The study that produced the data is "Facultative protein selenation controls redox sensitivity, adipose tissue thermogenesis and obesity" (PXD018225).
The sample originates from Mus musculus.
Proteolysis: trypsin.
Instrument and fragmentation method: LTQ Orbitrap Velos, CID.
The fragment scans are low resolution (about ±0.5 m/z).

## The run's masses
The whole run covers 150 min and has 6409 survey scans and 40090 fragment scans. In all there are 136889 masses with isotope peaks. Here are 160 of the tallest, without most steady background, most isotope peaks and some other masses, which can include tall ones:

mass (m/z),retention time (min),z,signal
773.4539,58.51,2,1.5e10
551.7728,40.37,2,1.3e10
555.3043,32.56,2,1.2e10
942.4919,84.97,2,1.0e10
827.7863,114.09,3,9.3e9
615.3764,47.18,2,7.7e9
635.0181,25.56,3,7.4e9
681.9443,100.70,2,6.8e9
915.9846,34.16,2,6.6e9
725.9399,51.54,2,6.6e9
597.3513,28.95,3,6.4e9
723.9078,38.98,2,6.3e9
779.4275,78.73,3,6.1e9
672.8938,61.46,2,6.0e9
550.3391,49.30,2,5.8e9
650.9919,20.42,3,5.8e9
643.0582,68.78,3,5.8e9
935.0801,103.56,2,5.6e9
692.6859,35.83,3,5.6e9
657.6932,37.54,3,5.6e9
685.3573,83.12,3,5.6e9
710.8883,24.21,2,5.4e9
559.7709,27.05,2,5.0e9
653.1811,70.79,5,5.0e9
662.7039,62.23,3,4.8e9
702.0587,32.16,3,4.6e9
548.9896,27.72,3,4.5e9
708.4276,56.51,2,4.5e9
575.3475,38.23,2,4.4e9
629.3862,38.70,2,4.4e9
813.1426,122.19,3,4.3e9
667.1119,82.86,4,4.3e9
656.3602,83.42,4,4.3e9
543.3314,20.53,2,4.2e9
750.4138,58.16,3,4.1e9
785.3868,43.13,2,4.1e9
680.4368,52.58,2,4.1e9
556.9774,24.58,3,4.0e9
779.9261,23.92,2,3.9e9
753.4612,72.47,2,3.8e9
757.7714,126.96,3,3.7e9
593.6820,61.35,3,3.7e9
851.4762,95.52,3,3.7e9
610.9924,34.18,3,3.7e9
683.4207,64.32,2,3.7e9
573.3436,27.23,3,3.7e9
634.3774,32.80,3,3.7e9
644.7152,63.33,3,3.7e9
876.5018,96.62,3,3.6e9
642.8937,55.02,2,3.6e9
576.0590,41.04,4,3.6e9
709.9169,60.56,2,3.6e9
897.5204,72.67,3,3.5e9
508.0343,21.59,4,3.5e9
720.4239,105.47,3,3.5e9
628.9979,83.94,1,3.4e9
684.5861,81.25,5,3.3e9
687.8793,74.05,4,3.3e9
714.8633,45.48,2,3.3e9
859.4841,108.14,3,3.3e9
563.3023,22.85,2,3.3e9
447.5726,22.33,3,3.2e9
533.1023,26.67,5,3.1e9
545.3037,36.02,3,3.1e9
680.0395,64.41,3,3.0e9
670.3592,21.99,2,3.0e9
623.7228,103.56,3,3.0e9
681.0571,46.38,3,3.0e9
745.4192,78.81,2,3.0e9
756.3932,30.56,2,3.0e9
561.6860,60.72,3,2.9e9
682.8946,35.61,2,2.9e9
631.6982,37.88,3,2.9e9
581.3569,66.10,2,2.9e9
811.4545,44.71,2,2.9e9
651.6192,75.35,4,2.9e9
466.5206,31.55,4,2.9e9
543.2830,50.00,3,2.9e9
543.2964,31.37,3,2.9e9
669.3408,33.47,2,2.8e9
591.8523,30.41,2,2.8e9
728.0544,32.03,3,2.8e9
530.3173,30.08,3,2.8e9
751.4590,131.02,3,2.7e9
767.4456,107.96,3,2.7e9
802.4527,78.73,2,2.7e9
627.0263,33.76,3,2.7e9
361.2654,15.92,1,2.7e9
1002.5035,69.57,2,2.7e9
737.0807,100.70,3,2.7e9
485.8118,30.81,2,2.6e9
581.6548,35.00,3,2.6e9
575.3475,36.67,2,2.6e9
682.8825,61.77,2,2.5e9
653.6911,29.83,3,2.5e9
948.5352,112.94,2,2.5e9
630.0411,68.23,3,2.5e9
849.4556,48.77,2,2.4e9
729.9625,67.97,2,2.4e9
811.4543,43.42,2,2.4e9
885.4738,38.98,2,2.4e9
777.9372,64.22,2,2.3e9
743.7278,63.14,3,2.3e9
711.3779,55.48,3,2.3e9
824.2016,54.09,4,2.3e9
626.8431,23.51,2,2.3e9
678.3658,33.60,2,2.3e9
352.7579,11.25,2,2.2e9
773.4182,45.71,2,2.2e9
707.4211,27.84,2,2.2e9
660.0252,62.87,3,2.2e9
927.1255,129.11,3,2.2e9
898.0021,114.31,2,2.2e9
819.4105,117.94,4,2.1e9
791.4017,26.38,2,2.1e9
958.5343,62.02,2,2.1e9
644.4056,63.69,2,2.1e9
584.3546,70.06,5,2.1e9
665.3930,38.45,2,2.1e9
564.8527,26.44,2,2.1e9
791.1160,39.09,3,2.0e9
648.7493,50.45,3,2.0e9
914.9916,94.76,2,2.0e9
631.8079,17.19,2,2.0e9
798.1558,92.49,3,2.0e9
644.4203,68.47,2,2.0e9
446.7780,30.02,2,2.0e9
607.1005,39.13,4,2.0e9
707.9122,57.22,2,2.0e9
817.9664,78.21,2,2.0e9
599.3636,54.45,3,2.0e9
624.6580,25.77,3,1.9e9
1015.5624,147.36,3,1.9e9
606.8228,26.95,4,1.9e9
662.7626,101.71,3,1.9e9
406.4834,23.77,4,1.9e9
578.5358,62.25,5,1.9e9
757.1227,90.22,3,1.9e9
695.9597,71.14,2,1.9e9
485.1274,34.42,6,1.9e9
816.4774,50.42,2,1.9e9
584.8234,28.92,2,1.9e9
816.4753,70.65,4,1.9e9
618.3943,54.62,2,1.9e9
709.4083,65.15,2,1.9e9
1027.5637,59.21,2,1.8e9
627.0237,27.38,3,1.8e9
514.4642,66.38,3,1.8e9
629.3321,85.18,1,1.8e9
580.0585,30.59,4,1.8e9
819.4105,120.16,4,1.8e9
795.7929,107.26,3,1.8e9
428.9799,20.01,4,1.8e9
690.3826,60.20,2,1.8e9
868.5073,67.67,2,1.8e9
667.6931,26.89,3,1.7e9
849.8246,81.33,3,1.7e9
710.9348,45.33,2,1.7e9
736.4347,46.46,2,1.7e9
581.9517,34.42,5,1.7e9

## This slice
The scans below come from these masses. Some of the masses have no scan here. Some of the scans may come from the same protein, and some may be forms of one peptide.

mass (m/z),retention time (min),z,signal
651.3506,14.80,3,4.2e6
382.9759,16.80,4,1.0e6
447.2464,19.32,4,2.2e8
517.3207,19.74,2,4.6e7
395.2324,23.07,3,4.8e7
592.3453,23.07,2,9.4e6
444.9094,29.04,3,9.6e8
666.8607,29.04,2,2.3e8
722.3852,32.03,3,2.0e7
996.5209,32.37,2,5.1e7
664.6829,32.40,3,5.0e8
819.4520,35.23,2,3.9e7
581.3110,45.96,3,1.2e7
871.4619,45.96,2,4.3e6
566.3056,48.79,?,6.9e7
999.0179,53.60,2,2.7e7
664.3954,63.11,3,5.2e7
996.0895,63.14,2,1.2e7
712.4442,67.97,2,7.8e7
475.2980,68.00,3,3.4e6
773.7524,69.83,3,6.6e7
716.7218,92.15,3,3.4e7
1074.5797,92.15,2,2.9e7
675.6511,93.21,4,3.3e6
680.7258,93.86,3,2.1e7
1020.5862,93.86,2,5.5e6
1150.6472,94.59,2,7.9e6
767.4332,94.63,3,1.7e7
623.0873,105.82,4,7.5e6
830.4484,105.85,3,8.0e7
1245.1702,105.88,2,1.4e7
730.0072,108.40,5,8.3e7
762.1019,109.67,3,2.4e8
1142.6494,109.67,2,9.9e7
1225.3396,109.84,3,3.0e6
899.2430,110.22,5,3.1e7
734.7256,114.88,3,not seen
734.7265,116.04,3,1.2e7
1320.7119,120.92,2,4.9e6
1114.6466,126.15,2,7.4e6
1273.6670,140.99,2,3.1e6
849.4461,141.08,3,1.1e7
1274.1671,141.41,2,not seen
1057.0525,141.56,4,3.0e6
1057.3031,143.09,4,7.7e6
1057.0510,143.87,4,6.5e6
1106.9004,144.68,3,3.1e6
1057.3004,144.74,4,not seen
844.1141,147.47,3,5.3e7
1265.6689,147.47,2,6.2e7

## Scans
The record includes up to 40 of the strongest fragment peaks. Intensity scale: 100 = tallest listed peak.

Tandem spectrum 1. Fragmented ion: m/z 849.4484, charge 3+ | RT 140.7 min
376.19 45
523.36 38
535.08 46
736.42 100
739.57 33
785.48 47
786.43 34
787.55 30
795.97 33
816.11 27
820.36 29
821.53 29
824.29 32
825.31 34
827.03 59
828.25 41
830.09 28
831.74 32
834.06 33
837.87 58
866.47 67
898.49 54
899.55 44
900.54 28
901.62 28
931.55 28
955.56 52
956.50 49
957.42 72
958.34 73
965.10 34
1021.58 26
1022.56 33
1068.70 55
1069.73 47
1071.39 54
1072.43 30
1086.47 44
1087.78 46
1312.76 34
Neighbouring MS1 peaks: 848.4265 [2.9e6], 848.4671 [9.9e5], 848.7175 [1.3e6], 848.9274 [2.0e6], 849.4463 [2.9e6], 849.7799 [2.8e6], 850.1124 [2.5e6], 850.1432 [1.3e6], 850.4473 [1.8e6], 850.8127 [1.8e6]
Annotation:
y1 +K(tmt)	376.19
y2 +F	523.36
y6	957.42
y7 +N	1071.39
y12 2+	825.31
b6	898.49
b7 +G	955.56
b8 +I	1068.70
b10 +ED	1312.76
b17 2+	1086.47
y12-H2O 2+	816.11
b5 or y4	785.48
b8 iso1	1069.73
y7 iso1	1072.43
Best hit: (tmt)-LLTDILGIEDYNGDM(ox)DFK(tmt), 99%
Protein: Polyribonucleotide nucleotidyltransferase 1, mitochondrial (Pnpt1, Q8K1R3)

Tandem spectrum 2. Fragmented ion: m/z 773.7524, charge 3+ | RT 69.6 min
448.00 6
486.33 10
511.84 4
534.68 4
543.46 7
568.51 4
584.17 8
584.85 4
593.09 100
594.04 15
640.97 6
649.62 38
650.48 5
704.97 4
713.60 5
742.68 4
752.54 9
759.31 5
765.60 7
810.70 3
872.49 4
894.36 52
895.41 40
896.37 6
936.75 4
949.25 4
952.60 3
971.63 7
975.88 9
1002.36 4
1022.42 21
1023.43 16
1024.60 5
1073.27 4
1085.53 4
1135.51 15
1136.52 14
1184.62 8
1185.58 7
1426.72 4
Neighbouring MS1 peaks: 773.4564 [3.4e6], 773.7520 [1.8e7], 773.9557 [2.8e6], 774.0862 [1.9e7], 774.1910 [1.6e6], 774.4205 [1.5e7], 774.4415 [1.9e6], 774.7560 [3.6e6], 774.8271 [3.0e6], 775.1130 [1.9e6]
Annotation:
y8	894.36
y9 +Q	1022.42
y9 2+	511.84
y10 +I	1135.51
y10 2+	568.51
b7	872.49
b8 +V	971.63
b8 2+	486.33
b9 +N	1085.53
b10 +V	1184.62
b10 2+	593.09
b11 2+ +I	649.62
b12 2+ +Q	713.60
b10-H2O 2+ or b10-NH3 2+	584.17
y9 iso1	1023.43
b10 iso1	1185.58
Best hit: (tmt)-VLTGTGNVNVIQPDYAMAAR, 90%
Protein: Mitochondrial ribosome-associated GTPase 1 (Mtg1, Q8R2R6)

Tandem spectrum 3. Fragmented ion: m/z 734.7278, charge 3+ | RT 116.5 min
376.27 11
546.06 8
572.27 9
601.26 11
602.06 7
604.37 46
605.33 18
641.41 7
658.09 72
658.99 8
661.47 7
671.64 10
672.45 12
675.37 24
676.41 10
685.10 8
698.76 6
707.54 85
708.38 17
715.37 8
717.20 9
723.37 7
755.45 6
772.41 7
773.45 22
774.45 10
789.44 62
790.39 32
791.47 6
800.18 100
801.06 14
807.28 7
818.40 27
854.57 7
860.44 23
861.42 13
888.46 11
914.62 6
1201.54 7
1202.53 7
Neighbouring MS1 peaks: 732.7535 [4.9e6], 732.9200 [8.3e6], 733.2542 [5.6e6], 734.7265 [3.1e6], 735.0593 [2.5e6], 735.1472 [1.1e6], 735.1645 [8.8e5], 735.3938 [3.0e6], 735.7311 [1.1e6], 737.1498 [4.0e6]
Annotation:
y1 +K(tmt)	376.27
y2 +C(nem)	604.37
y3 +A	675.37
y4 +N	789.44
y5 +V	888.46
y9 2+	671.64
y10 2+ +S	715.37
b5	773.45
b6 +S	860.44
b9 +PED	1201.54
b9 2+	601.26
b10 2+ +L	658.09
b11 2+ +V	707.54
b13 2+ +NA	800.18
y2 iso1	605.33
y3 iso1	676.41
b5 iso1	774.45
y4 iso1	790.39
b6 iso1	861.42
Best hit: (tmt)-GMELLSPEDLVNAC(nem)K(tmt), 99%
Protein: Vacuolar protein-sorting-associated protein 36 (Vps36, Q91XD6)

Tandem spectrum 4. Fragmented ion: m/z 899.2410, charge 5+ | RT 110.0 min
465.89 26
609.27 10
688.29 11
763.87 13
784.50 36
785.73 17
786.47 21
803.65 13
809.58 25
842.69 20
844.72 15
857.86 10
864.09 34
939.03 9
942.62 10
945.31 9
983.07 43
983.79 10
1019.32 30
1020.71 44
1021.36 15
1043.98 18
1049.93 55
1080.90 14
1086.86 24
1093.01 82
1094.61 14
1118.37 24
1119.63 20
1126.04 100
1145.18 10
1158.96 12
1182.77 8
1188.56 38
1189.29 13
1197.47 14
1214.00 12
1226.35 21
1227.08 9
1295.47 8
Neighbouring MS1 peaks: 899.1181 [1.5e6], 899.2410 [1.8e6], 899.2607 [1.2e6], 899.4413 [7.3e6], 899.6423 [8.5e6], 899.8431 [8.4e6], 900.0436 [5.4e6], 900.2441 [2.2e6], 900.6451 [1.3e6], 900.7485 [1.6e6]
Annotation:
y6 2+	465.89
y12 2+	842.69
y17 2+	1094.61
y18 2+ +T	1145.18
y18 3+	763.87
y19 2+ +H	1214.00
y19 3+	809.58
y20 2+ +Y	1295.47
y20 3+	864.09
y23 3+ +DEI	983.07
y25 3+ +SL	1049.93
y26 3+ +E	1093.01
y27 3+ +V	1126.04
y28 3+ +V	1158.96
b4	688.29
b7 +ESD	1019.32
b8 +V	1118.37
b29 3+	1188.56
y24 3+ or b25 3+	1020.71
Best hit: (tmt)-DDNNESDVVESLDEIYHTGTFAQIHEMQDLGDK(tmt)LR, 90%
Protein: Lon protease homolog, mitochondrial (Lonp1, Q8CGK3)

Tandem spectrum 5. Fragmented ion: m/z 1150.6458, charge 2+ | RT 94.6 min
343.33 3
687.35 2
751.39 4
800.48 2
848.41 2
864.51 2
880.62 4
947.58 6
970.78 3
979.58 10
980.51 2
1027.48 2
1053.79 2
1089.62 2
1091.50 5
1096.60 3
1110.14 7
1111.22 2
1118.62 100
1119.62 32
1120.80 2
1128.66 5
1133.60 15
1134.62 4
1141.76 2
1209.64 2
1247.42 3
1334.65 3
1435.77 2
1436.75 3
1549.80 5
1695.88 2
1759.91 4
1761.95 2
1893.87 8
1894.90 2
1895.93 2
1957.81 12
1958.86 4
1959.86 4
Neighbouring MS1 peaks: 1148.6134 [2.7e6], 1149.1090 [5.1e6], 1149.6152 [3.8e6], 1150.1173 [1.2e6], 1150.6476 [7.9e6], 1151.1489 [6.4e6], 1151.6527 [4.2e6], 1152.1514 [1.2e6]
Annotation:
y4	864.51
y6 +QV	1091.50
y8 +GV	1247.42
y9 +S	1334.65
y10 +T	1435.77
y13 2+ +PLN	880.62
y15 +PT	1957.81
y15 2+	979.58
b1 +(tmt)-I	343.33
b10	1209.64
b12 +QV	1436.75
b6-NH3	848.41
precursor-H2O 2+	1141.76
y15 iso1	1958.86
Best hit: (tmt)-IPTPLNTSGVQVIC(nem)M(ox)K(tmt), 99%
Protein: AP-2 complex subunit mu (Ap2m1, P84091)

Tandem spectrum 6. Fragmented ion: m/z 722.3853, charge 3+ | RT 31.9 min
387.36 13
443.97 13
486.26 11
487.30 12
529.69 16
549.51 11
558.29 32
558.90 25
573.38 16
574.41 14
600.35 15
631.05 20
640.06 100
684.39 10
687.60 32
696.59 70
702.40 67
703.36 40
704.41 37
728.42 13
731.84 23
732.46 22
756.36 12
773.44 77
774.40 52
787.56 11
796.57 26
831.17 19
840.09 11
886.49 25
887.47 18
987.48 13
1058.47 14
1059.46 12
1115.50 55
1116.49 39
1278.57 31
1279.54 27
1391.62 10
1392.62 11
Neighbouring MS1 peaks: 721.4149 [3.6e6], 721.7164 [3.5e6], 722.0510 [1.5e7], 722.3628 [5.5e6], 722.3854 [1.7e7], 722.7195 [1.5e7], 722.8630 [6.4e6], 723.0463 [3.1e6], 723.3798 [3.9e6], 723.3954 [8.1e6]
Annotation:
y4	773.44
y4 2+	387.36
y8 2+	640.06
y10 2+ +LA	732.46
b4	702.40
b6 +LA	886.49
b6 2+	443.97
b7 +T	987.48
b10 +M(ox)EE	1392.62
b10 2+	696.59
y2-H2O	486.26
y2-NH3	487.30
y3-NH3	600.35
b4-H2O	684.39
b8-H2O 2+	558.90
b4 iso1	703.36
b6 iso1	887.47
Best hit: (tmt)-EPMDLATM(ox)EERIQK(tmt), 70%
Protein: Bromodomain PHD finger transcription factor (Bptf, A2A654), if the peptide is right

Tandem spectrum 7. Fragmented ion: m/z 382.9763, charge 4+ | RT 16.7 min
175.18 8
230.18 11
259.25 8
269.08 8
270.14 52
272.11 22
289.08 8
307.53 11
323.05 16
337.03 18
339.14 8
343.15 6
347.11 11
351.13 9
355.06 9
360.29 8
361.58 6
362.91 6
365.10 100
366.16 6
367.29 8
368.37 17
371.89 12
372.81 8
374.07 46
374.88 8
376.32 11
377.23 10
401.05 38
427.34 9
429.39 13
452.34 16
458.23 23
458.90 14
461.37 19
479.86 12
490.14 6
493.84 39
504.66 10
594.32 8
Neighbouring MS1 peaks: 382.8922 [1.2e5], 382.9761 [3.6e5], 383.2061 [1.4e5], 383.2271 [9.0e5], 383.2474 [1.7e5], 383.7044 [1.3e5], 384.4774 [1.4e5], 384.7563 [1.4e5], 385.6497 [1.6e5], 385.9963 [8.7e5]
Annotation:
y1 +R	175.18
y5 2+	337.03
y7 2+ +EN	458.23
b1 +(tmt)-L	343.15
b5 2+	429.39
b6 2+ +E	493.84
Best hit: (tmt)-LRDENEVLRR, 98%
Protein: Uveal autoantigen with coiled-coil domains and ankyrin repeats (Uaca, Q8CGB3)

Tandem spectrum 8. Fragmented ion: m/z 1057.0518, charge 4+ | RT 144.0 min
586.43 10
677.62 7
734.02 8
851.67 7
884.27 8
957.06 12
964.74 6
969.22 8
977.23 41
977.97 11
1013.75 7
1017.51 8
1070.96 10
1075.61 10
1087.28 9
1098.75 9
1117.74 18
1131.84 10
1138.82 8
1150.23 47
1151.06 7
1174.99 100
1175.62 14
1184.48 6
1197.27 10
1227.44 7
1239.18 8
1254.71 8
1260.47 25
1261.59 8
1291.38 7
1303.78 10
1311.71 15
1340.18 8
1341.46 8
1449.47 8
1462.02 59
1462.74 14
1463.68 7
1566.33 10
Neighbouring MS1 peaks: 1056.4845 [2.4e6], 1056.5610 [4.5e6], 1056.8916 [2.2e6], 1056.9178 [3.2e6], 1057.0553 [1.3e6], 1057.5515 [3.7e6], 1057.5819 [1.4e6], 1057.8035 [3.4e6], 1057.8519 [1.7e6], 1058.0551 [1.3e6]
Annotation:
y9	1087.28
b5	1013.75
b8 2+ +NIL	677.62
b9 2+ +L	734.02
b14 2+	977.23
b16 2+ +PV	1075.61
b17 2+ +L	1131.84
b18 2+ +M	1197.27
b19 2+ +D	1254.71
b21 2+ +LG	1340.18
y11-H2O or b20 2+	1311.71
Best hit: (tmt)-DLK(tmt)PTNILLGDEGQPVLMDLGSMNQAC(nem)IQVEGSR, 90%
Protein: Serine/threonine-protein kinase 16 (Stk16, O88697)

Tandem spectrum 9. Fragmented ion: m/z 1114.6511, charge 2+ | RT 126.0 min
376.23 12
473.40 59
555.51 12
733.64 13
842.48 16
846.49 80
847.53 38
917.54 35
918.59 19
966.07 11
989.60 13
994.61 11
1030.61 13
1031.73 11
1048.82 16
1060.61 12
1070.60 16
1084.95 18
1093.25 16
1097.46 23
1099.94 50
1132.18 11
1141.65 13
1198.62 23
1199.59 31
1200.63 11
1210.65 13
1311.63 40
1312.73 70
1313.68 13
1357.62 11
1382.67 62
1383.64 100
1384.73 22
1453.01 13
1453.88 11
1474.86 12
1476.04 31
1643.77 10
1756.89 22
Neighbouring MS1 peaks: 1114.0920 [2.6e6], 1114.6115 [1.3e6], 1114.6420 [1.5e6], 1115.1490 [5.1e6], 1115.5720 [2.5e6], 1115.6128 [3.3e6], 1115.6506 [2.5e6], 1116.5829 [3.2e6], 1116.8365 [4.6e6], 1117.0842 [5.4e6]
Annotation:
y1 +K(tmt)	376.23
y2 +P	473.40
y5 +PYL	846.49
y6 +A	917.54
y7 +L	1030.61
b3 +(tmt)-LLV	555.51
b6 +AES	842.48
b7 +C(nem)	1070.60
b9 +GA	1198.62
b10 +L	1311.63
b11 +A	1382.67
y9-NH3	1141.65
y5 iso1	847.53
y6 iso1	918.59
Best hit: (tmt)-LLVAESC(nem)GALAPYLPK(tmt), 99%
Protein: RAB11-binding protein RELCH (Relch, Q148V7)

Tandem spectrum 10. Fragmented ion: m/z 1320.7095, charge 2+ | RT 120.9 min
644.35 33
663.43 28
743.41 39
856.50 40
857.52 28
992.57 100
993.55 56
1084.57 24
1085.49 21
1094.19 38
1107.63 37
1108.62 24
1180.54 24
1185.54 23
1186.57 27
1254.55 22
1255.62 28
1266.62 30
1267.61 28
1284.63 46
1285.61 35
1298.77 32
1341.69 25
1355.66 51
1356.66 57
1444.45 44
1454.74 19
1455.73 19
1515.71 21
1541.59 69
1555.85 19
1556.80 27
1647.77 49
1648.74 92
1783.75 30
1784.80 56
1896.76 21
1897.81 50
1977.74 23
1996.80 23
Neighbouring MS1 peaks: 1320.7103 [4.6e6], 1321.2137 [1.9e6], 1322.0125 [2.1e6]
Annotation:
y4	663.43
y7 +SLE	992.57
y8 +D	1107.63
y9 +F	1254.55
y10 +T	1355.66
y11 +V	1454.74
y12 +T	1555.85
y13 +C(nem)	1783.75
b4	644.35
b5 +V	743.41
b6 +L	856.50
b7 +C(nem)	1084.57
b8 +T	1185.54
b9 +V	1284.63
b12 +TFD	1647.77
b9-H2O	1266.62
b11-NH3	1515.71
b6 iso1	857.52
y7 iso1	993.55
y8 iso1	1108.62
b9 iso1	1285.61
y11 iso1	1455.73
Best hit: (tmt)-GQTQVLC(nem)TVTFDSLESSIK(tmt) via the M+1 peak, 99%
Protein: Polyribonucleotide nucleotidyltransferase 1, mitochondrial (Pnpt1, Q8K1R3)

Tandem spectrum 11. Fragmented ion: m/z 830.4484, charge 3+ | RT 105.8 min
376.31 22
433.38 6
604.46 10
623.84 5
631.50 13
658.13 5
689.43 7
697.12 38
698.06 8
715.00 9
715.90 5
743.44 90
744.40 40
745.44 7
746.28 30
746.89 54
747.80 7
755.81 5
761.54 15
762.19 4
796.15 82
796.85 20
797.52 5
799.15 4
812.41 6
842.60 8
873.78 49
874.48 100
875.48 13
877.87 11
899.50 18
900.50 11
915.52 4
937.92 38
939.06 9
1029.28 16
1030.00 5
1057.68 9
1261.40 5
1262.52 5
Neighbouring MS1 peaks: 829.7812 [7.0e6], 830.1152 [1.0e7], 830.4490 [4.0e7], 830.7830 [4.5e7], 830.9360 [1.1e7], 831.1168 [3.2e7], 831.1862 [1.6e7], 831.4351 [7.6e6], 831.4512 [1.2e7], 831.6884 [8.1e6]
Annotation:
y1 +K(tmt)	376.31
y2 +G	433.38
y5 +PNV	743.44
y6 +V	842.60
y7 +G	899.50
b8	1261.40
b8 2+	631.50
b9 2+ +M	697.12
b10 2+ +V	746.28
b11 2+ +V	796.15
b13 2+ +GV	873.78
b16 2+ +PNV	1029.28
b17 2+ +G	1057.68
y5 iso1	744.40
y7 iso1	900.50
Best hit: (tmt)-AETPEYC(nem)IMVVGVPNVGK(tmt), 90%
Protein: Mitochondrial ribosome-associated GTPase 1 (Mtg1, Q8R2R6)

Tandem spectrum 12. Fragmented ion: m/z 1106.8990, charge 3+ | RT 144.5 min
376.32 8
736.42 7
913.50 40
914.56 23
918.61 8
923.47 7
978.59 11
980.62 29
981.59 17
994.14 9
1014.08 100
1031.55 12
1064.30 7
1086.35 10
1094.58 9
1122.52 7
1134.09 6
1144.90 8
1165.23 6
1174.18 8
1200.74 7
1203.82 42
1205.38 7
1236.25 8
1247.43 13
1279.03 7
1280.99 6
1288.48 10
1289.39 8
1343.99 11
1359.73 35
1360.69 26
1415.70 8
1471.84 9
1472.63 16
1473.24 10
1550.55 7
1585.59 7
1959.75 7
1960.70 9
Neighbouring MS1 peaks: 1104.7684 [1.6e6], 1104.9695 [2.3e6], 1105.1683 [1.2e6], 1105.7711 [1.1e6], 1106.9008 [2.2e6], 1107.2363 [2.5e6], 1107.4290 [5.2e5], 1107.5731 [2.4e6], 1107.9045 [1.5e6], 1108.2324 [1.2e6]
Annotation:
y1 +K(tmt)	376.32
y6	918.61
y7 +I	1031.55
y14	1959.75
y14 2+	980.62
y18 2+	1203.82
y20 2+ +GI	1288.48
b8	913.50
b12	1359.73
b19 2+	1144.90
b24 2+	1415.70
b22 2+ or y22-H2O 2+	1343.99
b8 iso1	914.56
b12 iso1	1360.69
y14 iso1	1960.70
Best hit: (tmt)-QASVGAGIPYSVPAWSC(nem)QMIC(nem)GSGLK(tmt), 60%
Protein: Acetyl-CoA acetyltransferase, cytosolic (Acat2, Q8CAY6), if the peptide is right

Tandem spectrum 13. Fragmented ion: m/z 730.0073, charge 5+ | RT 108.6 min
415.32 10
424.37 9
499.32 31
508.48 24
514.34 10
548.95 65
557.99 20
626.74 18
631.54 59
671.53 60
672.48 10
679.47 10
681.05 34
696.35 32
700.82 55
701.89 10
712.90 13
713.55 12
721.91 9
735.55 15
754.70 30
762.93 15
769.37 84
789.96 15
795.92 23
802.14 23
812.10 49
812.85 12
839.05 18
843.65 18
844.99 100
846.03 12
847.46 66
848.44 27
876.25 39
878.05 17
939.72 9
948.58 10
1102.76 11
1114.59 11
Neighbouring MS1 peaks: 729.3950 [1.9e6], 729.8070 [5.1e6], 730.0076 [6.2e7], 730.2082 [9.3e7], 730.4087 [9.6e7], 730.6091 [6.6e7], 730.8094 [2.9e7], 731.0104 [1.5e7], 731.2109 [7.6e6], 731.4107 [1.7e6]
Annotation:
y7	847.46
y9 2+ +GK(tmt)	631.54
y10 2+ +V	681.05
y11 2+ +F	754.70
y12 2+ +D	812.10
y13 2+ +Q	876.25
y17 2+	1102.76
y17 3+	735.55
y18 3+ +T	769.37
y20 3+ +QV	844.99
y21 3+ +V	878.05
b9	1114.59
b16 2+	948.58
b16-H2O 2+	939.72
b2-H2O or y7 2+	424.37
y7 iso1	848.44
Best hit: (tmt)-IVSGEAQTVQVTPENLQDFVGK(tmt)PVFTVER, 90%
Protein: Lon protease homolog, mitochondrial (Lonp1, Q8CGK3)

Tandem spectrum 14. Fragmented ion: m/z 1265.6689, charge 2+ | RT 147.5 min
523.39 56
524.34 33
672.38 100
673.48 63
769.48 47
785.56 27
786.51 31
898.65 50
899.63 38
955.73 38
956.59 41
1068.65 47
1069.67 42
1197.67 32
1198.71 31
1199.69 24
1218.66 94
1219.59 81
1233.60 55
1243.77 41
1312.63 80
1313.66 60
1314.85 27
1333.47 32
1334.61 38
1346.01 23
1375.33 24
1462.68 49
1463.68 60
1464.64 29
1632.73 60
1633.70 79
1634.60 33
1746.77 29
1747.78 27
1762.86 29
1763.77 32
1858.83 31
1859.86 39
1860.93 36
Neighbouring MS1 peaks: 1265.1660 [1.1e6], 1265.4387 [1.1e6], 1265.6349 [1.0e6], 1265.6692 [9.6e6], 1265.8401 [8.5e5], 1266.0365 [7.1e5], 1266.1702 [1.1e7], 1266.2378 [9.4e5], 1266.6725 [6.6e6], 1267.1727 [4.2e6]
Compared with scan 1, this peptide measures about 16.00 Da lighter. The peaks in common include scan 1's b6, b7, b8, b10 and y2.
Annotation:
y2 +FK(tmt)	523.39
y4 +MD	769.48
y8	1218.66
y9 +D	1333.47
y10 +E	1462.68
y12 +GI	1632.73
y14 +IL	1858.83
b4	672.38
b5 +I	785.56
b6 +L	898.65
b7 +G	955.73
b8 +I	1068.65
b9 +E	1197.67
b10 +D	1312.63
b9 iso1	1198.71
y8 iso1	1219.59
b10 iso1	1313.66
y14 iso1	1859.86
Best hit: (tmt)-LLTDILGIEDYNGDMDFK(tmt), 99%
Protein: Polyribonucleotide nucleotidyltransferase 1, mitochondrial (Pnpt1, Q8K1R3)

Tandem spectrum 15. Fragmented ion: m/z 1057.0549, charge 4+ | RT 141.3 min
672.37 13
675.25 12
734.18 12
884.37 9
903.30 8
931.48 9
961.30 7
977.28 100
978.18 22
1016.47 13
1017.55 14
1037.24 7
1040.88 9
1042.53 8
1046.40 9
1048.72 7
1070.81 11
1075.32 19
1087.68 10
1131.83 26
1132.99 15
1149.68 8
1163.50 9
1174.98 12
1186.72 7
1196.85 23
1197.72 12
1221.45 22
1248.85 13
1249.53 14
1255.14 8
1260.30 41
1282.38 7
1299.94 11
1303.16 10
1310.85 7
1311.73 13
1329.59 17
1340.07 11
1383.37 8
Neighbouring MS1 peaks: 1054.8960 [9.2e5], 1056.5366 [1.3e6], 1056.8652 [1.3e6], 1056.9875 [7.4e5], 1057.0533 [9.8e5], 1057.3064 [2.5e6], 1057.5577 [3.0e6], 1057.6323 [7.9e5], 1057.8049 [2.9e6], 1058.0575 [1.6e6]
The same precursor as scan 8, but 3 min earlier. Shared peaks include that scan's b9 2+, b14 2+, b16 2+, b17 2+, b19 2+, b21 2+ and y9.
Annotation:
y6	675.25
y8 +C(nem)I	1016.47
y9 +A	1087.68
y11 +NQ	1329.59
b9 2+	734.18
b14 2+	977.28
b16 2+ +PV	1075.32
b17 2+ +L	1131.83
b19 2+ +MD	1255.14
b21 2+ +LG	1340.07
b22 2+ +S	1383.37
b20 2+ or y11-H2O	1311.73
Best hit: (tmt)-DLK(tmt)PTNILLGDEGQPVLMDLGSMNQAC(nem)IQVEGSR, 90%
Protein: Serine/threonine-protein kinase 16 (Stk16, O88697)

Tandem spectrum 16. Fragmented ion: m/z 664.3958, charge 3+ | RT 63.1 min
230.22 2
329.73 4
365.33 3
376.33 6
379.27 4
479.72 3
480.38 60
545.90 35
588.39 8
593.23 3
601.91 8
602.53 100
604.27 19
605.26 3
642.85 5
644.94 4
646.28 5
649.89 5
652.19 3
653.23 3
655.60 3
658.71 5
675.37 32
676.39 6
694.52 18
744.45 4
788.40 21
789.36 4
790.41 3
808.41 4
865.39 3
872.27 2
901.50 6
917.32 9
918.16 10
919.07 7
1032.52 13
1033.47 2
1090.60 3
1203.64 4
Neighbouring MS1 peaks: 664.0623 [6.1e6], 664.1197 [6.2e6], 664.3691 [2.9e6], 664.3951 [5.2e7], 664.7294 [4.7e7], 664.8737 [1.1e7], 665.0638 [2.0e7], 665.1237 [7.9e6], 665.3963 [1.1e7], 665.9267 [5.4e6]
Annotation:
y1 +K(tmt)	376.33
y2 +C(nem)	604.27
y3 +A	675.37
y4 +I	788.40
y5 +L	901.50
y6 +M	1032.52
b2 2+ +(tmt)-K(tmt)A	329.73
b3 2+ +V	379.27
b5 2+ +SD	480.38
b6 +M	1090.60
b6 2+	545.90
b7 +L	1203.64
b7 2+	602.53
b9 2+ +IA	694.52
b10 2+ +C(nem)	808.41
b8-H2O 2+	649.89
y2 iso1	605.26
y3 iso1	676.39
y4 iso1	789.36
y6 iso1	1033.47
Best hit: (tmt)-K(tmt)AVSDMLIAC(nem)K(tmt), 99%
Protein: Talin-2 (Tln2, Q71LX4)

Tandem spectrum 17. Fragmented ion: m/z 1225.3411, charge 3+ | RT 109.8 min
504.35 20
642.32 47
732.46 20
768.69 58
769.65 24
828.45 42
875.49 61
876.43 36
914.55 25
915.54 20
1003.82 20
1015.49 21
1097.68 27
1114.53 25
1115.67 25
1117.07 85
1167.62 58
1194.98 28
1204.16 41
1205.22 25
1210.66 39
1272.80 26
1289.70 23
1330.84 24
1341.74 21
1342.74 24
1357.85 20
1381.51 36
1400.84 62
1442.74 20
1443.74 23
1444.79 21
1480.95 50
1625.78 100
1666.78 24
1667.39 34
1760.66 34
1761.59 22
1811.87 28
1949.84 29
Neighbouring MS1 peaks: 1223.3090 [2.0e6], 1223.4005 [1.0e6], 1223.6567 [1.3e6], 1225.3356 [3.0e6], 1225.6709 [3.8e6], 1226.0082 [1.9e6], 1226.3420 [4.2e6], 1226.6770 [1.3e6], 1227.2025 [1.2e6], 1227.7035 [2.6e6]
Annotation:
y7	875.49
y9 +GK(tmt)	1289.70
y11 2+ +FV	768.69
y17 2+	1117.07
y18 2+ +T	1167.62
y28 2+	1666.78
b7	914.55
b8 +T	1015.49
b9 +V	1114.53
b11 +QV	1341.74
b12 +T	1442.74
y9-NH3	1272.80
b9-NH3	1097.68
y15 2+ or b17-H2O 2+	1003.82
y7 iso1	876.43
Best hit: (tmt)-IVSGEAQTVQVTPENLQDFVGK(tmt)PVFT(fo)VER, 35%
Protein: Lon protease homolog, mitochondrial (Lonp1, Q8CGK3), if the peptide is right

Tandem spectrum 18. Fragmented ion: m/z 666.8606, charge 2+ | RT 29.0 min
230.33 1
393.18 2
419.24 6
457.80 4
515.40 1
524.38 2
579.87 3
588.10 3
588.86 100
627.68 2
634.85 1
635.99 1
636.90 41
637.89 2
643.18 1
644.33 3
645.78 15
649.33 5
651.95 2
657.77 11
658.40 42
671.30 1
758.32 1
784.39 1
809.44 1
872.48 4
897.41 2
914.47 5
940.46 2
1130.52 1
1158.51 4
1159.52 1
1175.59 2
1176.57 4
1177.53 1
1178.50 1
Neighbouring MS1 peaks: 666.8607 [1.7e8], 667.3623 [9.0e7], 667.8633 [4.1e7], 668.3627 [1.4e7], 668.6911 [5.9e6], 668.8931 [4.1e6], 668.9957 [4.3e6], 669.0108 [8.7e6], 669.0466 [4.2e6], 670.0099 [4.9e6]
Annotation:
y3 +PFR	419.24
b1 +(tmt)-Y	393.18
b3 +MF	671.30
b4 +S	758.32
b5 +R	914.47
b5 2+	457.80
b7 +PF	1158.51
b7 2+	579.87
y5-H2O	644.33
b5-NH3	897.41
precursor-H2O 2+	657.77
b7 iso1	1159.52
Best hit: (tmt)-YMFSRPFR, 99%
Protein: Large ribosomal subunit protein eL21 (Rpl21, O09167)

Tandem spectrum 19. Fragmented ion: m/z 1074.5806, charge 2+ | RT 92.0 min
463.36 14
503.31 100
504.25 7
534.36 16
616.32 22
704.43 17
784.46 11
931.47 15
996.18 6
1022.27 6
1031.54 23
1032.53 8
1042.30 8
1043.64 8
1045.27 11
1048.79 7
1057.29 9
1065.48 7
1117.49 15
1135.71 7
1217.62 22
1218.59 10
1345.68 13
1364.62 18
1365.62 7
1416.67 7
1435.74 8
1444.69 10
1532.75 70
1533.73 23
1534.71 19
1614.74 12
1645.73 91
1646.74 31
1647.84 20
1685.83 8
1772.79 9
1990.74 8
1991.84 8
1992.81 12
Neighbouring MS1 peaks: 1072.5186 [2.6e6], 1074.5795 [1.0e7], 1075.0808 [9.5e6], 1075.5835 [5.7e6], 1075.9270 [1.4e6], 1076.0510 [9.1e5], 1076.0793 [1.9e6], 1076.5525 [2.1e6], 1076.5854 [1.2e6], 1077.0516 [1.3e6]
Annotation:
y2 +SK(tmt)	463.36
y3 +A	534.36
y5 +GI	704.43
y7 +C(nem)V	1031.54
y9 +GE	1217.62
y10 +F	1364.62
y11 +A	1435.74
y12 +P	1532.75
y13 +L	1645.73
b3 +(tmt)-TGD	503.31
b4 +L	616.32
b6 +PA	784.46
b7 +F	931.47
b9 +GE	1117.49
b10 +C(nem)	1345.68
b11 +V	1444.69
b13 +GI	1614.74
b14 +A	1685.83
b15 +S	1772.79
a11	1416.67
precursor-H2O 2+	1065.48
b3 iso1	504.25
y7 iso1	1032.53
y9 iso1	1218.59
y10 iso1	1365.62
y12 iso1	1533.73
y13 iso1	1646.74
Best hit: (tmt)-TGDLPAFGEC(nem)VGIASK(tmt), 99%
Protein: Talin-2 (Tln2, Q71LX4)

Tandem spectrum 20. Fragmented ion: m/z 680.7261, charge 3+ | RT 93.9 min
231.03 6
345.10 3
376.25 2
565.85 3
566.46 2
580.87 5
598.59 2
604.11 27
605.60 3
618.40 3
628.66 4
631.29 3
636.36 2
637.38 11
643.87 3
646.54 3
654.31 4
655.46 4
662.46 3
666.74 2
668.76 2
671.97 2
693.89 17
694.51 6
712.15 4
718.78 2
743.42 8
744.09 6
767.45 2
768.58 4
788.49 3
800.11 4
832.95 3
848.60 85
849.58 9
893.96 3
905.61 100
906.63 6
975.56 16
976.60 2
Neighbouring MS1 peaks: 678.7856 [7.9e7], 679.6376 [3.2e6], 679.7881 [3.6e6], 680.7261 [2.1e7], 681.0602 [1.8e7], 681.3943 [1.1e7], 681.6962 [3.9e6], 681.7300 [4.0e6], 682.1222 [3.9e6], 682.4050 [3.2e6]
Annotation:
y8 2+	580.87
y10 2+ +LI	693.89
y11 2+ +V	743.42
y12 2+ +L	800.11
y14 2+ +NP	905.61
b2 +TE	231.03
b6	654.31
b7 +L	767.45
b6-H2O	636.36
y14 3+ or b11-NH3 2+	604.11
y9 2+ or b6-NH3	637.38
y13 2+ or b13 2+	848.60
Best hit: TENPLVLIDEVDK(tmt)IGR, 99%
Protein: Lon protease homolog, mitochondrial (Lonp1, Q8CGK3)

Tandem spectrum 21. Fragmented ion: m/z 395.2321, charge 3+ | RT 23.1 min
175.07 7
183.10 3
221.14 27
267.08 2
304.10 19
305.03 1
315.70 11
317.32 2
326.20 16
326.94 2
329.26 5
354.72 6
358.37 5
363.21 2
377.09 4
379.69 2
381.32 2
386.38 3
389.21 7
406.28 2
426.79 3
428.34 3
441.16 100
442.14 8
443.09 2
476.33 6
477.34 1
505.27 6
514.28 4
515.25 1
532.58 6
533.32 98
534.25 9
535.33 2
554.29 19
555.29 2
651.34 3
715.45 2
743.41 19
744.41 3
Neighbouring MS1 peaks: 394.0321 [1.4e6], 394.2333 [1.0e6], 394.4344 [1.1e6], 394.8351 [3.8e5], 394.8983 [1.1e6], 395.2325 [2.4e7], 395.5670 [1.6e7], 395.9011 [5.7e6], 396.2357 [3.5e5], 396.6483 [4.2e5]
Annotation:
y1 +R	175.07
y2 +E	304.10
y3 +H	441.16
y3 2+	221.14
y4 +I	554.29
y5 +P	651.34
y5 2+	326.20
y6 2+ +G	354.72
y7 2+ +F	428.34
b1 +(tmt)-V	329.26
b2 +F	476.33
b3 +G	533.32
b4 2+ +P	315.70
b5 +I	743.41
y3 iso1	442.14
b2 iso1	477.34
b3 iso1	534.25
y4 iso1	555.29
b5 iso1	744.41
Best hit: (tmt)-VFGPIHER, 99%
Protein: UDP-N-acetylglucosamine--dolichyl-phosphate N-acetylglucosaminephosphotransferase (Dpagt1, P42867)

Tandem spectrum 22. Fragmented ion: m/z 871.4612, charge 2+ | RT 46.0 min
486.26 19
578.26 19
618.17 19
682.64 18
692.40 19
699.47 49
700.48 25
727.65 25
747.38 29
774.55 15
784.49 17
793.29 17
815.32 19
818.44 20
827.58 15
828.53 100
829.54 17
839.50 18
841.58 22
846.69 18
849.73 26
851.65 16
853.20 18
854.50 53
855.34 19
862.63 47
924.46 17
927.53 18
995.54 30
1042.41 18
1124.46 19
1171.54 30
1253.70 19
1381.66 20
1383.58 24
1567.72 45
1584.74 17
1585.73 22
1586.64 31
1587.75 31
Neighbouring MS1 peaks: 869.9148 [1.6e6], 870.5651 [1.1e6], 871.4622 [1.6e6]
Annotation:
y8	924.46
y9 +A	995.54
y10 +E	1124.46
y11 +E	1253.70
y12 +Q	1381.66
b3 +(tmt)-MQE	618.17
b4 +E	747.38
b5 +A	818.44
b7 +SH	1042.41
b8 2+ +L	578.26
b10 +VE	1383.58
b10 2+	692.40
b12 +AI	1567.72
b12 2+	784.49
precursor-H2O 2+	862.63
Best hit: (tmt)-MQEEASHLVEAIR, 99%
Protein: Cytochrome P450 2J6 (Cyp2j6, O54750)

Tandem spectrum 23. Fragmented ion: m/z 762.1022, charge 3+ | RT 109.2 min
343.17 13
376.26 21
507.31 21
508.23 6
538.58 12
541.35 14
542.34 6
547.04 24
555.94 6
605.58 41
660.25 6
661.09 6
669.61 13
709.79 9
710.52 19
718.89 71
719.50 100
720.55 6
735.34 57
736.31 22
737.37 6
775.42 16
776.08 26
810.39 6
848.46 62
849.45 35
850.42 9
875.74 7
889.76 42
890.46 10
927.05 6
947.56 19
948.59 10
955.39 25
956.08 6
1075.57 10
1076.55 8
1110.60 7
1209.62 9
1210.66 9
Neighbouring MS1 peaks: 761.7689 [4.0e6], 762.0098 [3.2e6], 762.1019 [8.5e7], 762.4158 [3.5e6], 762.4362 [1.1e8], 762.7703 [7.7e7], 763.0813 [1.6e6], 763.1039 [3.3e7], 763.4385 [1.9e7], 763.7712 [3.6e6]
Compared with scan 5, the neutral mass is about 15.99 Da lighter. The peaks in common include scan 5's b1 and b10. Shifted by that mass: scan 5's y4 to 848.46, y6 to 1075.57.
Annotation:
y1 +K(tmt)	376.26
y2 +M	507.31
y3 +C(nem)	735.34
y4 +I	848.46
y5 +V	947.56
y6 +Q	1075.57
y6 2+	538.58
y10 2+	710.52
b1 +(tmt)-I	343.17
b3 +PT	541.35
b9	1110.60
b9 2+	555.94
b10 +V	1209.62
b10 2+	605.58
b11 2+ +Q	669.61
b12 2+ +V	718.89
b13 2+ +I	775.42
b14 2+ +C(nem)	889.76
b15 2+ +M	955.39
b9-H2O 2+	547.04
y2 iso1	508.23
b3 iso1	542.34
y3 iso1	736.31
y4 iso1	849.45
y6 iso1	1076.55
Best hit: (tmt)-IPTPLNTSGVQVIC(nem)MK(tmt), 99%
Protein: AP-2 complex subunit mu (Ap2m1, P84091)

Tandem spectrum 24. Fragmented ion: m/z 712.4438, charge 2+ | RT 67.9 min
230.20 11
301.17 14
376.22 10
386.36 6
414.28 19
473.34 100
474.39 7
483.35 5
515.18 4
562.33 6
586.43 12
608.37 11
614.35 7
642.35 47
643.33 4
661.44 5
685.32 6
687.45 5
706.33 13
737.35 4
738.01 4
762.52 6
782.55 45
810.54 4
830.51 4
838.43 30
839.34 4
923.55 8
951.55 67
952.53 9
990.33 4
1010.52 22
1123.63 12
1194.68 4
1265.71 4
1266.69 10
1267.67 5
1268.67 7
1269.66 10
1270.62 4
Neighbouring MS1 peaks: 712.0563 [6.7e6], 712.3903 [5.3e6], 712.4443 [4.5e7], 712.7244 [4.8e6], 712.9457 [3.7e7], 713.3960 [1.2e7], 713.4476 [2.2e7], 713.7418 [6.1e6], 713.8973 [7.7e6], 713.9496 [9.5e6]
Annotation:
y1 +K(tmt)	376.22
y2 +P	473.34
y3 +I	586.43
y4 +V	685.32
y5 +P	782.55
y6 +C(nem)	1010.52
y7 +L	1123.63
y7 2+	562.33
b1 +(tmt)-A	301.17
b2 +L	414.28
b3 +C(nem)	642.35
b5 +PV	838.43
b6 +I	951.55
a2	386.36
a3	614.35
a5	810.54
a6	923.55
y2 iso1	474.39
b3 iso1	643.33
b5 iso1	839.34
b6 iso1	952.53
Best hit: (tmt)-ALC(nem)PVIPK(tmt), 99%
Protein: Polyribonucleotide nucleotidyltransferase 1, mitochondrial (Pnpt1, Q8K1R3)

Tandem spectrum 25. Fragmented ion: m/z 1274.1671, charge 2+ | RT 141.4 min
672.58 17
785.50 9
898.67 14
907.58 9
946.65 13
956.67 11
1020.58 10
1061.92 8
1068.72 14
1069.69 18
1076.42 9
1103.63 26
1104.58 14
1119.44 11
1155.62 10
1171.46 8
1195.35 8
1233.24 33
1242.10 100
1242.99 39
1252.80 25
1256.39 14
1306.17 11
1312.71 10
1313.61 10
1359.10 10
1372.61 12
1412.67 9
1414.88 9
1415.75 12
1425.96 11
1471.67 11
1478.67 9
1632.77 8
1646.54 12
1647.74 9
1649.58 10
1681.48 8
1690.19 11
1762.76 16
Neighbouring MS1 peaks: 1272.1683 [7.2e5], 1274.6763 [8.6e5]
Annotation:
y10	1478.67
b4	672.58
b6 +IL	898.67
b8 +GI	1068.72
b10 +ED	1312.71
y4 or b5	785.50
b10 iso1	1313.61
Best hit: (tmt)-LLTDILGIEDYNGDM(ox)DFK(tmt) via the M+1 peak, 75%
Protein: Polyribonucleotide nucleotidyltransferase 1, mitochondrial (Pnpt1, Q8K1R3), if the peptide is right

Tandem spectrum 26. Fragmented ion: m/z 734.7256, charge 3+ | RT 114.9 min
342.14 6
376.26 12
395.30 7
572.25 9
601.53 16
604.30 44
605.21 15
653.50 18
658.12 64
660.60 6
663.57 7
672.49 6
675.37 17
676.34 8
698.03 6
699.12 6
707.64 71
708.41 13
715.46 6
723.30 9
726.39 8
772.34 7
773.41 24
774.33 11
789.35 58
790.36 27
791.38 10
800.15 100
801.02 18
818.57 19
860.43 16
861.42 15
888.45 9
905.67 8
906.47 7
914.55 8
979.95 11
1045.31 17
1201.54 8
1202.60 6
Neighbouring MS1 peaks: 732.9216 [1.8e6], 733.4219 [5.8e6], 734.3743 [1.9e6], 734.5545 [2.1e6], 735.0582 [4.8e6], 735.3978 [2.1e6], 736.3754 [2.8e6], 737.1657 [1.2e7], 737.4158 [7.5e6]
The same precursor as scan 3, but 2 min earlier. The peaks in common include that scan's b11 2+, b13 2+, y1, y2, y3, y4, y5 and y10 2+.
Annotation:
y1 +K(tmt)	376.26
y2 +C(nem)	604.30
y3 +A	675.37
y4 +N	789.35
y4 2+	395.30
y5 +V	888.45
y10 2+	715.46
b5	773.41
b6 +S	860.43
b9 +PED	1201.54
b9 2+	601.53
b10 2+ +L	658.12
b11 2+ +V	707.64
b13 2+ +NA	800.15
y2 iso1	605.21
y3 iso1	676.34
b5 iso1	774.33
y4 iso1	790.36
b9 iso1	1202.60
Best hit: (tmt)-GMELLSPEDLVNAC(nem)K(tmt), 99%
Protein: Vacuolar protein-sorting-associated protein 36 (Vps36, Q91XD6)

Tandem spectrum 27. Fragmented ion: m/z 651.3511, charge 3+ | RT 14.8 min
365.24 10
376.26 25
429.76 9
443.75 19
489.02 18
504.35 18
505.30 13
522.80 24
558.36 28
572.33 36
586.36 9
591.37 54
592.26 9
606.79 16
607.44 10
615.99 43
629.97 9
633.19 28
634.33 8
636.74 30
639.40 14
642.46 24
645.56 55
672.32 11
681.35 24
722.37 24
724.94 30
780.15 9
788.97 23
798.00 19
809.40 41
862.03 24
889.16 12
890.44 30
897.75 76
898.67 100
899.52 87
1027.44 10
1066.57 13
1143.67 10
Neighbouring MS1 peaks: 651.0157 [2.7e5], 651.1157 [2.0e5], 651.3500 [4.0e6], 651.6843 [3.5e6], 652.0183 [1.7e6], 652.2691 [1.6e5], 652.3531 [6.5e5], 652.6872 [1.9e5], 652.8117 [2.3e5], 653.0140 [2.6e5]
Annotation:
y1 +K(tmt)	376.26
y2 +Q	504.35
y3 +S	591.37
y4 +M	722.37
y5 +S	809.40
y8 +TGV	1066.57
b5 2+	443.75
b7 2+ +TG	522.80
b8 +V	1143.67
b8 2+	572.33
b9 2+ +S	615.99
b10 2+ +M	681.35
b11 2+ +S	724.94
b12 2+ +Q	788.97
b7-NH3	1027.44
b9-H2O 2+	606.79
b10-H2O 2+	672.32
precursor-H2O 3+	645.56
y3 iso1	592.26
Best hit: (tmt)-NQREETGVSMSQK(tmt), 99%
Protein: Mitochondrial import inner membrane translocase subunit Tim21 (Timm21, Q8CCM6)

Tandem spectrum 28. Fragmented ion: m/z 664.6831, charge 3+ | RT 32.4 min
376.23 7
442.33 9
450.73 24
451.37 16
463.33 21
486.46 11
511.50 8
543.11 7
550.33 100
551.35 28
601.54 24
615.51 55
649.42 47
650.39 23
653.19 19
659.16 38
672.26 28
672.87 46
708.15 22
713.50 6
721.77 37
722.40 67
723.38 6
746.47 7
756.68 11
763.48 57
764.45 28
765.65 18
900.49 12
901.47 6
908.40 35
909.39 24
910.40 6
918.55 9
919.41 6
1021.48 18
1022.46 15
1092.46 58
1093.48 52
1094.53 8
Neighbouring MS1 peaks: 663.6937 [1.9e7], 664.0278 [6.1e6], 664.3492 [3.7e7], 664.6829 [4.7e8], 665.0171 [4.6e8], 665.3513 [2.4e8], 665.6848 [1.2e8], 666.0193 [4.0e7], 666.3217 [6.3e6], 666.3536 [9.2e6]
Annotation:
y1 +K(tmt)	376.23
y2 +S	463.33
y3 +S	550.33
y4 +V	649.42
y5 +N	763.48
y6 +H	900.49
y6 2+	450.73
y7 2+ +A	486.46
y8 2+ +I	543.11
b5	908.40
b6 +I	1021.48
b6 2+	511.50
b7 +A	1092.46
b8 2+ +H	615.51
b9 2+ +N	672.26
b10 2+ +V	721.77
y5-NH3	746.47
y3 iso1	551.35
y4 iso1	650.39
y5 iso1	764.45
y6 iso1	901.47
b5 iso1	909.39
Best hit: (tmt)-SYC(nem)AEIAHNVSSK(tmt), 99%
Protein: Large ribosomal subunit protein eL32 (Rpl32, P62911)

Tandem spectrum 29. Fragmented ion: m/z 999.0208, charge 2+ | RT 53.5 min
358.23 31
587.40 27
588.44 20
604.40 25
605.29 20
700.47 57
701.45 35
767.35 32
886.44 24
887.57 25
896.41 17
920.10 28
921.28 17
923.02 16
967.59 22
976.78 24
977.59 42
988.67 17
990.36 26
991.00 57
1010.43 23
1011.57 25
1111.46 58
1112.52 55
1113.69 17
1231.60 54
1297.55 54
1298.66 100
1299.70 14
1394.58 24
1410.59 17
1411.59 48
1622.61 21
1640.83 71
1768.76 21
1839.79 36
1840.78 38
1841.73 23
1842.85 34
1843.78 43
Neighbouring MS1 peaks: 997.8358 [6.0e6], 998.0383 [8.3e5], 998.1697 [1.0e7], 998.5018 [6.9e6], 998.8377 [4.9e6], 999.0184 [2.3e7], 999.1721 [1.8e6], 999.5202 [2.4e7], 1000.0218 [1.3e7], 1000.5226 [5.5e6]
Annotation:
y2 +C(nem)K(tmt)	604.40
y3 +Y	767.35
y4 +E	896.41
y5 +N	1010.43
y6 +T	1111.46
y7 +W	1297.55
y8 +L	1410.59
b1 +(tmt)-Q	358.23
b3 +TQ	587.40
b4 +L	700.47
b5 +W	886.44
Best hit: (tmt)-QTQLWTNEYC(nem)K(tmt), 99%
Protein: Mitochondrial glutathione transporter SLC25A40 (Slc25a40, Q8BGP6)

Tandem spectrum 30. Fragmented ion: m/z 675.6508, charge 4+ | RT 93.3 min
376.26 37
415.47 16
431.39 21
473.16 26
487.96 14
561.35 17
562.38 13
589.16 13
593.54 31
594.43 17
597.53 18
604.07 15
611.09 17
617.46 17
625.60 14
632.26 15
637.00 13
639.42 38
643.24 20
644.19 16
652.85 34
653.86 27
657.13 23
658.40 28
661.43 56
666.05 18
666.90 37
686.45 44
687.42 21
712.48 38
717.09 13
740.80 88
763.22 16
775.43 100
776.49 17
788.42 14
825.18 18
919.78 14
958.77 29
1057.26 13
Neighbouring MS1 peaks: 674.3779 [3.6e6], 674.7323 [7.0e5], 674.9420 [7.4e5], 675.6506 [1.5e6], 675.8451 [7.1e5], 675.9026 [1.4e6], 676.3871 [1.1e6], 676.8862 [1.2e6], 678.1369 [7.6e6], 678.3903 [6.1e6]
Annotation:
y1 +K(tmt)	376.26
y3 2+ +QK(tmt)	431.39
y4 2+ +L	487.96
y8 2+	717.09
y10 2+ +SE	825.18
y13 2+ +PGL	958.77
y13 3+	639.42
b4	686.45
b12 2+	763.22
b15 2+ +EAL	919.78
a4	658.40
b4 iso1	687.42
Best hit: (tmt)-MLVIPPGLSEEEEALQK(tmt)K(tmt) via the M+1 peak, 85%
Protein: Negative elongation factor E (Nelfe, P19426)

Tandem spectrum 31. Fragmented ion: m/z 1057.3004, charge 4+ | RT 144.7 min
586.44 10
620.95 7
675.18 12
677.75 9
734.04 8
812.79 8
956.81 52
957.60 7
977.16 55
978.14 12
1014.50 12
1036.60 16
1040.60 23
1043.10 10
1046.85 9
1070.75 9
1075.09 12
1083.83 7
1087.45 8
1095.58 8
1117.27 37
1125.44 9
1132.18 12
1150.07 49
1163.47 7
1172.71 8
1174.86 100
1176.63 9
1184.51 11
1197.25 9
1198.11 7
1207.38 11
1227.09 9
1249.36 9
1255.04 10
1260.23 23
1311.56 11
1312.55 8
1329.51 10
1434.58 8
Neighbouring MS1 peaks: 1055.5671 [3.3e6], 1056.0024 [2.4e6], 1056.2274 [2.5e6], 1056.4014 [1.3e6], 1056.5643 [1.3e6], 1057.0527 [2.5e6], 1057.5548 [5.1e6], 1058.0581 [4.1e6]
Annotation:
y6	675.18
y9 +AC(nem)I	1087.45
y11 +NQ	1329.51
b7 2+	620.95
b8 2+ +L	677.75
b9 2+ +L	734.04
b14 2+	977.16
b16 2+ +PV	1075.09
b18 2+ +LM	1197.25
b19 2+ +D	1255.04
b20 2+ or y11-H2O	1311.56
Best hit: (tmt)-DLK(tmt)PTNILLGDEGQPVLMDLGSMNQAC(nem)IQVEGSR via the M+1 peak, 45%; else (tmt)-DLK(tmt)PTNILLGDEGQPVLMDLGSMN(deam)QAC(nem)IQVEGSR, 15%; else (tmt)-DLK(tmt)PTNILLGDEGQPVLMDLGSMNQ(deam)AC(nem)IQVEGSR, 10%; else (tmt)-DLK(tmt)PTNILLGDEGQ(deam)PVLMDLGSMNQAC(nem)IQVEGSR, 5%
Protein: Serine/threonine-protein kinase 16 (Stk16, O88697), if the peptide is right

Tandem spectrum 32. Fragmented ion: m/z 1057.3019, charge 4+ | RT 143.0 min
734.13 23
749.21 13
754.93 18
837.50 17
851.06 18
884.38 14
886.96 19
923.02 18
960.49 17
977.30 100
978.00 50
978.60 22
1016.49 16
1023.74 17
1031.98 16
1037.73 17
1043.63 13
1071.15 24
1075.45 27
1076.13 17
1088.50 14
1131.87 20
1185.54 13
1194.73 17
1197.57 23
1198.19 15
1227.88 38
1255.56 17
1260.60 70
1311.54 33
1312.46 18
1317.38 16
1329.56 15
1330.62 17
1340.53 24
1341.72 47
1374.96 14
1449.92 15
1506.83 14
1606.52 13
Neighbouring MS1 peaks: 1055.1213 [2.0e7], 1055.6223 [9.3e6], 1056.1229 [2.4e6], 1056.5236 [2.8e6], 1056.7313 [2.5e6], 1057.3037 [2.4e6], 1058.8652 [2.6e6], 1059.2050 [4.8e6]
Annotation:
y8	1016.49
y11 +NQA	1329.56
y19 2+	1088.50
b9 2+	734.13
b14 2+	977.30
b16 2+ +PV	1075.45
b17 2+ +L	1131.87
b20 2+ +MDL	1311.54
b9-NH3	1449.92
y10-H2O or b18 2+	1197.57
Best hit: (tmt)-DLK(tmt)PTNILLGDEGQPVLMDLGSMNQAC(nem)IQVEGSR via the M+1 peak, 50%; else (tmt)-DLK(tmt)PTNILLGDEGQ(deam)PVLMDLGSMNQAC(nem)IQVEGSR, 10%; else (tmt)-DLK(tmt)PTN(deam)ILLGDEGQPVLMDLGSMNQAC(nem)IQVEGSR, 10%
Protein: Serine/threonine-protein kinase 16 (Stk16, O88697), if the peptide is right

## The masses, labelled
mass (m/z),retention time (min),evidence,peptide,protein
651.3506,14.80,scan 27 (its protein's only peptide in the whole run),(tmt)-NQREETGVSMSQK(tmt),Timm21 (rests on one peptide)
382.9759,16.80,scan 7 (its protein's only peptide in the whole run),(tmt)-LRDENEVLRR,Uaca (rests on one peptide)
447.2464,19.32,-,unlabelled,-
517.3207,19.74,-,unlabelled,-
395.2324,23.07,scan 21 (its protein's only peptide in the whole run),(tmt)-VFGPIHER,Dpagt1 (rests on one peptide)
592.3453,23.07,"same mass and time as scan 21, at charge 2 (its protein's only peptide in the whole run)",(tmt)-VFGPIHER,Dpagt1 (rests on one peptide)
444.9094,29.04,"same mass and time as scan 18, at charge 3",(tmt)-YMFSRPFR,Rpl21
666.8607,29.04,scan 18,(tmt)-YMFSRPFR,Rpl21
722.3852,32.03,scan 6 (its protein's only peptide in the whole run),(tmt)-EPMDLATM(ox)EERIQK(tmt) (uncertain),"Bptf, if the peptide is right (rests on one peptide)"
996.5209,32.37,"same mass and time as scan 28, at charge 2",(tmt)-SYC(nem)AEIAHNVSSK(tmt),Rpl32
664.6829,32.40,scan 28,(tmt)-SYC(nem)AEIAHNVSSK(tmt),Rpl32
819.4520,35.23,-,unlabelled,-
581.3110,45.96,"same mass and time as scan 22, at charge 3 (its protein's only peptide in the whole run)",(tmt)-MQEEASHLVEAIR,Cyp2j6 (rests on one peptide)
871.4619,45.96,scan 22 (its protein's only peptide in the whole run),(tmt)-MQEEASHLVEAIR,Cyp2j6 (rests on one peptide)
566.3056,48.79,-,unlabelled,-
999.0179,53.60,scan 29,(tmt)-QTQLWTNEYC(nem)K(tmt),Slc25a40
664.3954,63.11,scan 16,(tmt)-K(tmt)AVSDMLIAC(nem)K(tmt),Tln2
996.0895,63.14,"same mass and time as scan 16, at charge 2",(tmt)-K(tmt)AVSDMLIAC(nem)K(tmt),Tln2
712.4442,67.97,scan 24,(tmt)-ALC(nem)PVIPK(tmt),Pnpt1
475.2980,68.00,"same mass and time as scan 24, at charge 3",(tmt)-ALC(nem)PVIPK(tmt),Pnpt1
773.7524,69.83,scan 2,(tmt)-VLTGTGNVNVIQPDYAMAAR,Mtg1
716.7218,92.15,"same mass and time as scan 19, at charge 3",(tmt)-TGDLPAFGEC(nem)VGIASK(tmt),Tln2
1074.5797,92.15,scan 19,(tmt)-TGDLPAFGEC(nem)VGIASK(tmt),Tln2
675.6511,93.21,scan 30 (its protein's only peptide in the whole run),(tmt)-MLVIPPGLSEEEEALQK(tmt)K(tmt) via the M+1 peak,Nelfe (rests on one peptide)
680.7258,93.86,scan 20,TENPLVLIDEVDK(tmt)IGR,Lonp1
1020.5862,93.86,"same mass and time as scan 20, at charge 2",TENPLVLIDEVDK(tmt)IGR,Lonp1
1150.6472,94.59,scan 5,(tmt)-IPTPLNTSGVQVIC(nem)M(ox)K(tmt),Ap2m1
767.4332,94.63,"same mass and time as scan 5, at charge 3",(tmt)-IPTPLNTSGVQVIC(nem)M(ox)K(tmt),Ap2m1
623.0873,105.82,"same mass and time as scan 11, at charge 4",(tmt)-AETPEYC(nem)IMVVGVPNVGK(tmt),Mtg1
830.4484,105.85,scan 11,(tmt)-AETPEYC(nem)IMVVGVPNVGK(tmt),Mtg1
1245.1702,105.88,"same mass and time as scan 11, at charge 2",(tmt)-AETPEYC(nem)IMVVGVPNVGK(tmt),Mtg1
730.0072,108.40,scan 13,(tmt)-IVSGEAQTVQVTPENLQDFVGK(tmt)PVFTVER,Lonp1
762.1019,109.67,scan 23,(tmt)-IPTPLNTSGVQVIC(nem)MK(tmt),Ap2m1
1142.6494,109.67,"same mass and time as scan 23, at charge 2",(tmt)-IPTPLNTSGVQVIC(nem)MK(tmt),Ap2m1
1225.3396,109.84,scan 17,(tmt)-IVSGEAQTVQVTPENLQDFVGK(tmt)PVFT(fo)VER (only a guess),"Lonp1, if the peptide is right"
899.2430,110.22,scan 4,(tmt)-DDNNESDVVESLDEIYHTGTFAQIHEMQDLGDK(tmt)LR,Lonp1
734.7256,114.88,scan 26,(tmt)-GMELLSPEDLVNAC(nem)K(tmt),Vps36
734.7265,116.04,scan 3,(tmt)-GMELLSPEDLVNAC(nem)K(tmt),Vps36
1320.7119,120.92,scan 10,(tmt)-GQTQVLC(nem)TVTFDSLESSIK(tmt) via the M+1 peak,Pnpt1
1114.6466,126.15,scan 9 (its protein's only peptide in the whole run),(tmt)-LLVAESC(nem)GALAPYLPK(tmt),Relch (rests on one peptide)
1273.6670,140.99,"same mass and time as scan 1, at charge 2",(tmt)-LLTDILGIEDYNGDM(ox)DFK(tmt),Pnpt1
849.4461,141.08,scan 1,(tmt)-LLTDILGIEDYNGDM(ox)DFK(tmt),Pnpt1
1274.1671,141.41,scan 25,(tmt)-LLTDILGIEDYNGDM(ox)DFK(tmt) via the M+1 peak (uncertain),"Pnpt1, if the peptide is right"
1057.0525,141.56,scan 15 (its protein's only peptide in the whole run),(tmt)-DLK(tmt)PTNILLGDEGQPVLMDLGSMNQAC(nem)IQVEGSR,Stk16 (rests on one peptide)
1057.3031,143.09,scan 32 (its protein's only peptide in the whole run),(tmt)-DLK(tmt)PTNILLGDEGQPVLMDLGSMNQAC(nem)IQVEGSR via the M+1 peak (uncertain),"Stk16, if the peptide is right (rests on one peptide)"
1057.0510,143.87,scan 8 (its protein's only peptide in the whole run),(tmt)-DLK(tmt)PTNILLGDEGQPVLMDLGSMNQAC(nem)IQVEGSR,Stk16 (rests on one peptide)
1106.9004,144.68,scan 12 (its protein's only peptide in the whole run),(tmt)-QASVGAGIPYSVPAWSC(nem)QMIC(nem)GSGLK(tmt) (uncertain),"Acat2, if the peptide is right (rests on one peptide)"
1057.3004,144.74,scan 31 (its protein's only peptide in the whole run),(tmt)-DLK(tmt)PTNILLGDEGQPVLMDLGSMNQAC(nem)IQVEGSR via the M+1 peak (only a guess),"Stk16, if the peptide is right (rests on one peptide)"
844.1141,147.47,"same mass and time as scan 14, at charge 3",(tmt)-LLTDILGIEDYNGDMDFK(tmt),Pnpt1
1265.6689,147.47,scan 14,(tmt)-LLTDILGIEDYNGDMDFK(tmt),Pnpt1

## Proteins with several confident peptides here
- Scans 1, 10, 14 and 24: 3 peptides of Polyribonucleotide nucleotidyltransferase 1, mitochondrial (Pnpt1, Q8K1R3). These scans cover residues 389-407, 457-464 and 529-546 of its 783 residues. Scan 25 may belong here too.
- Scans 2 and 11: 2 peptides of Mitochondrial ribosome-associated GTPase 1 (Mtg1, Q8R2R6). These scans cover residues 138-155 and 283-302 of its 326 residues.
- Scans 4, 13 and 20: 3 peptides of Lon protease homolog, mitochondrial (Lonp1, Q8CGK3). These scans cover residues 159-193, 571-586 and 716-744 of its 949 residues. Scan 17 may belong here too.
- Scans 16 and 19: 2 peptides of Talin-2 (Tln2, Q71LX4). These scans cover residues 1419-1434 and 2122-2132 of its 2375 residues.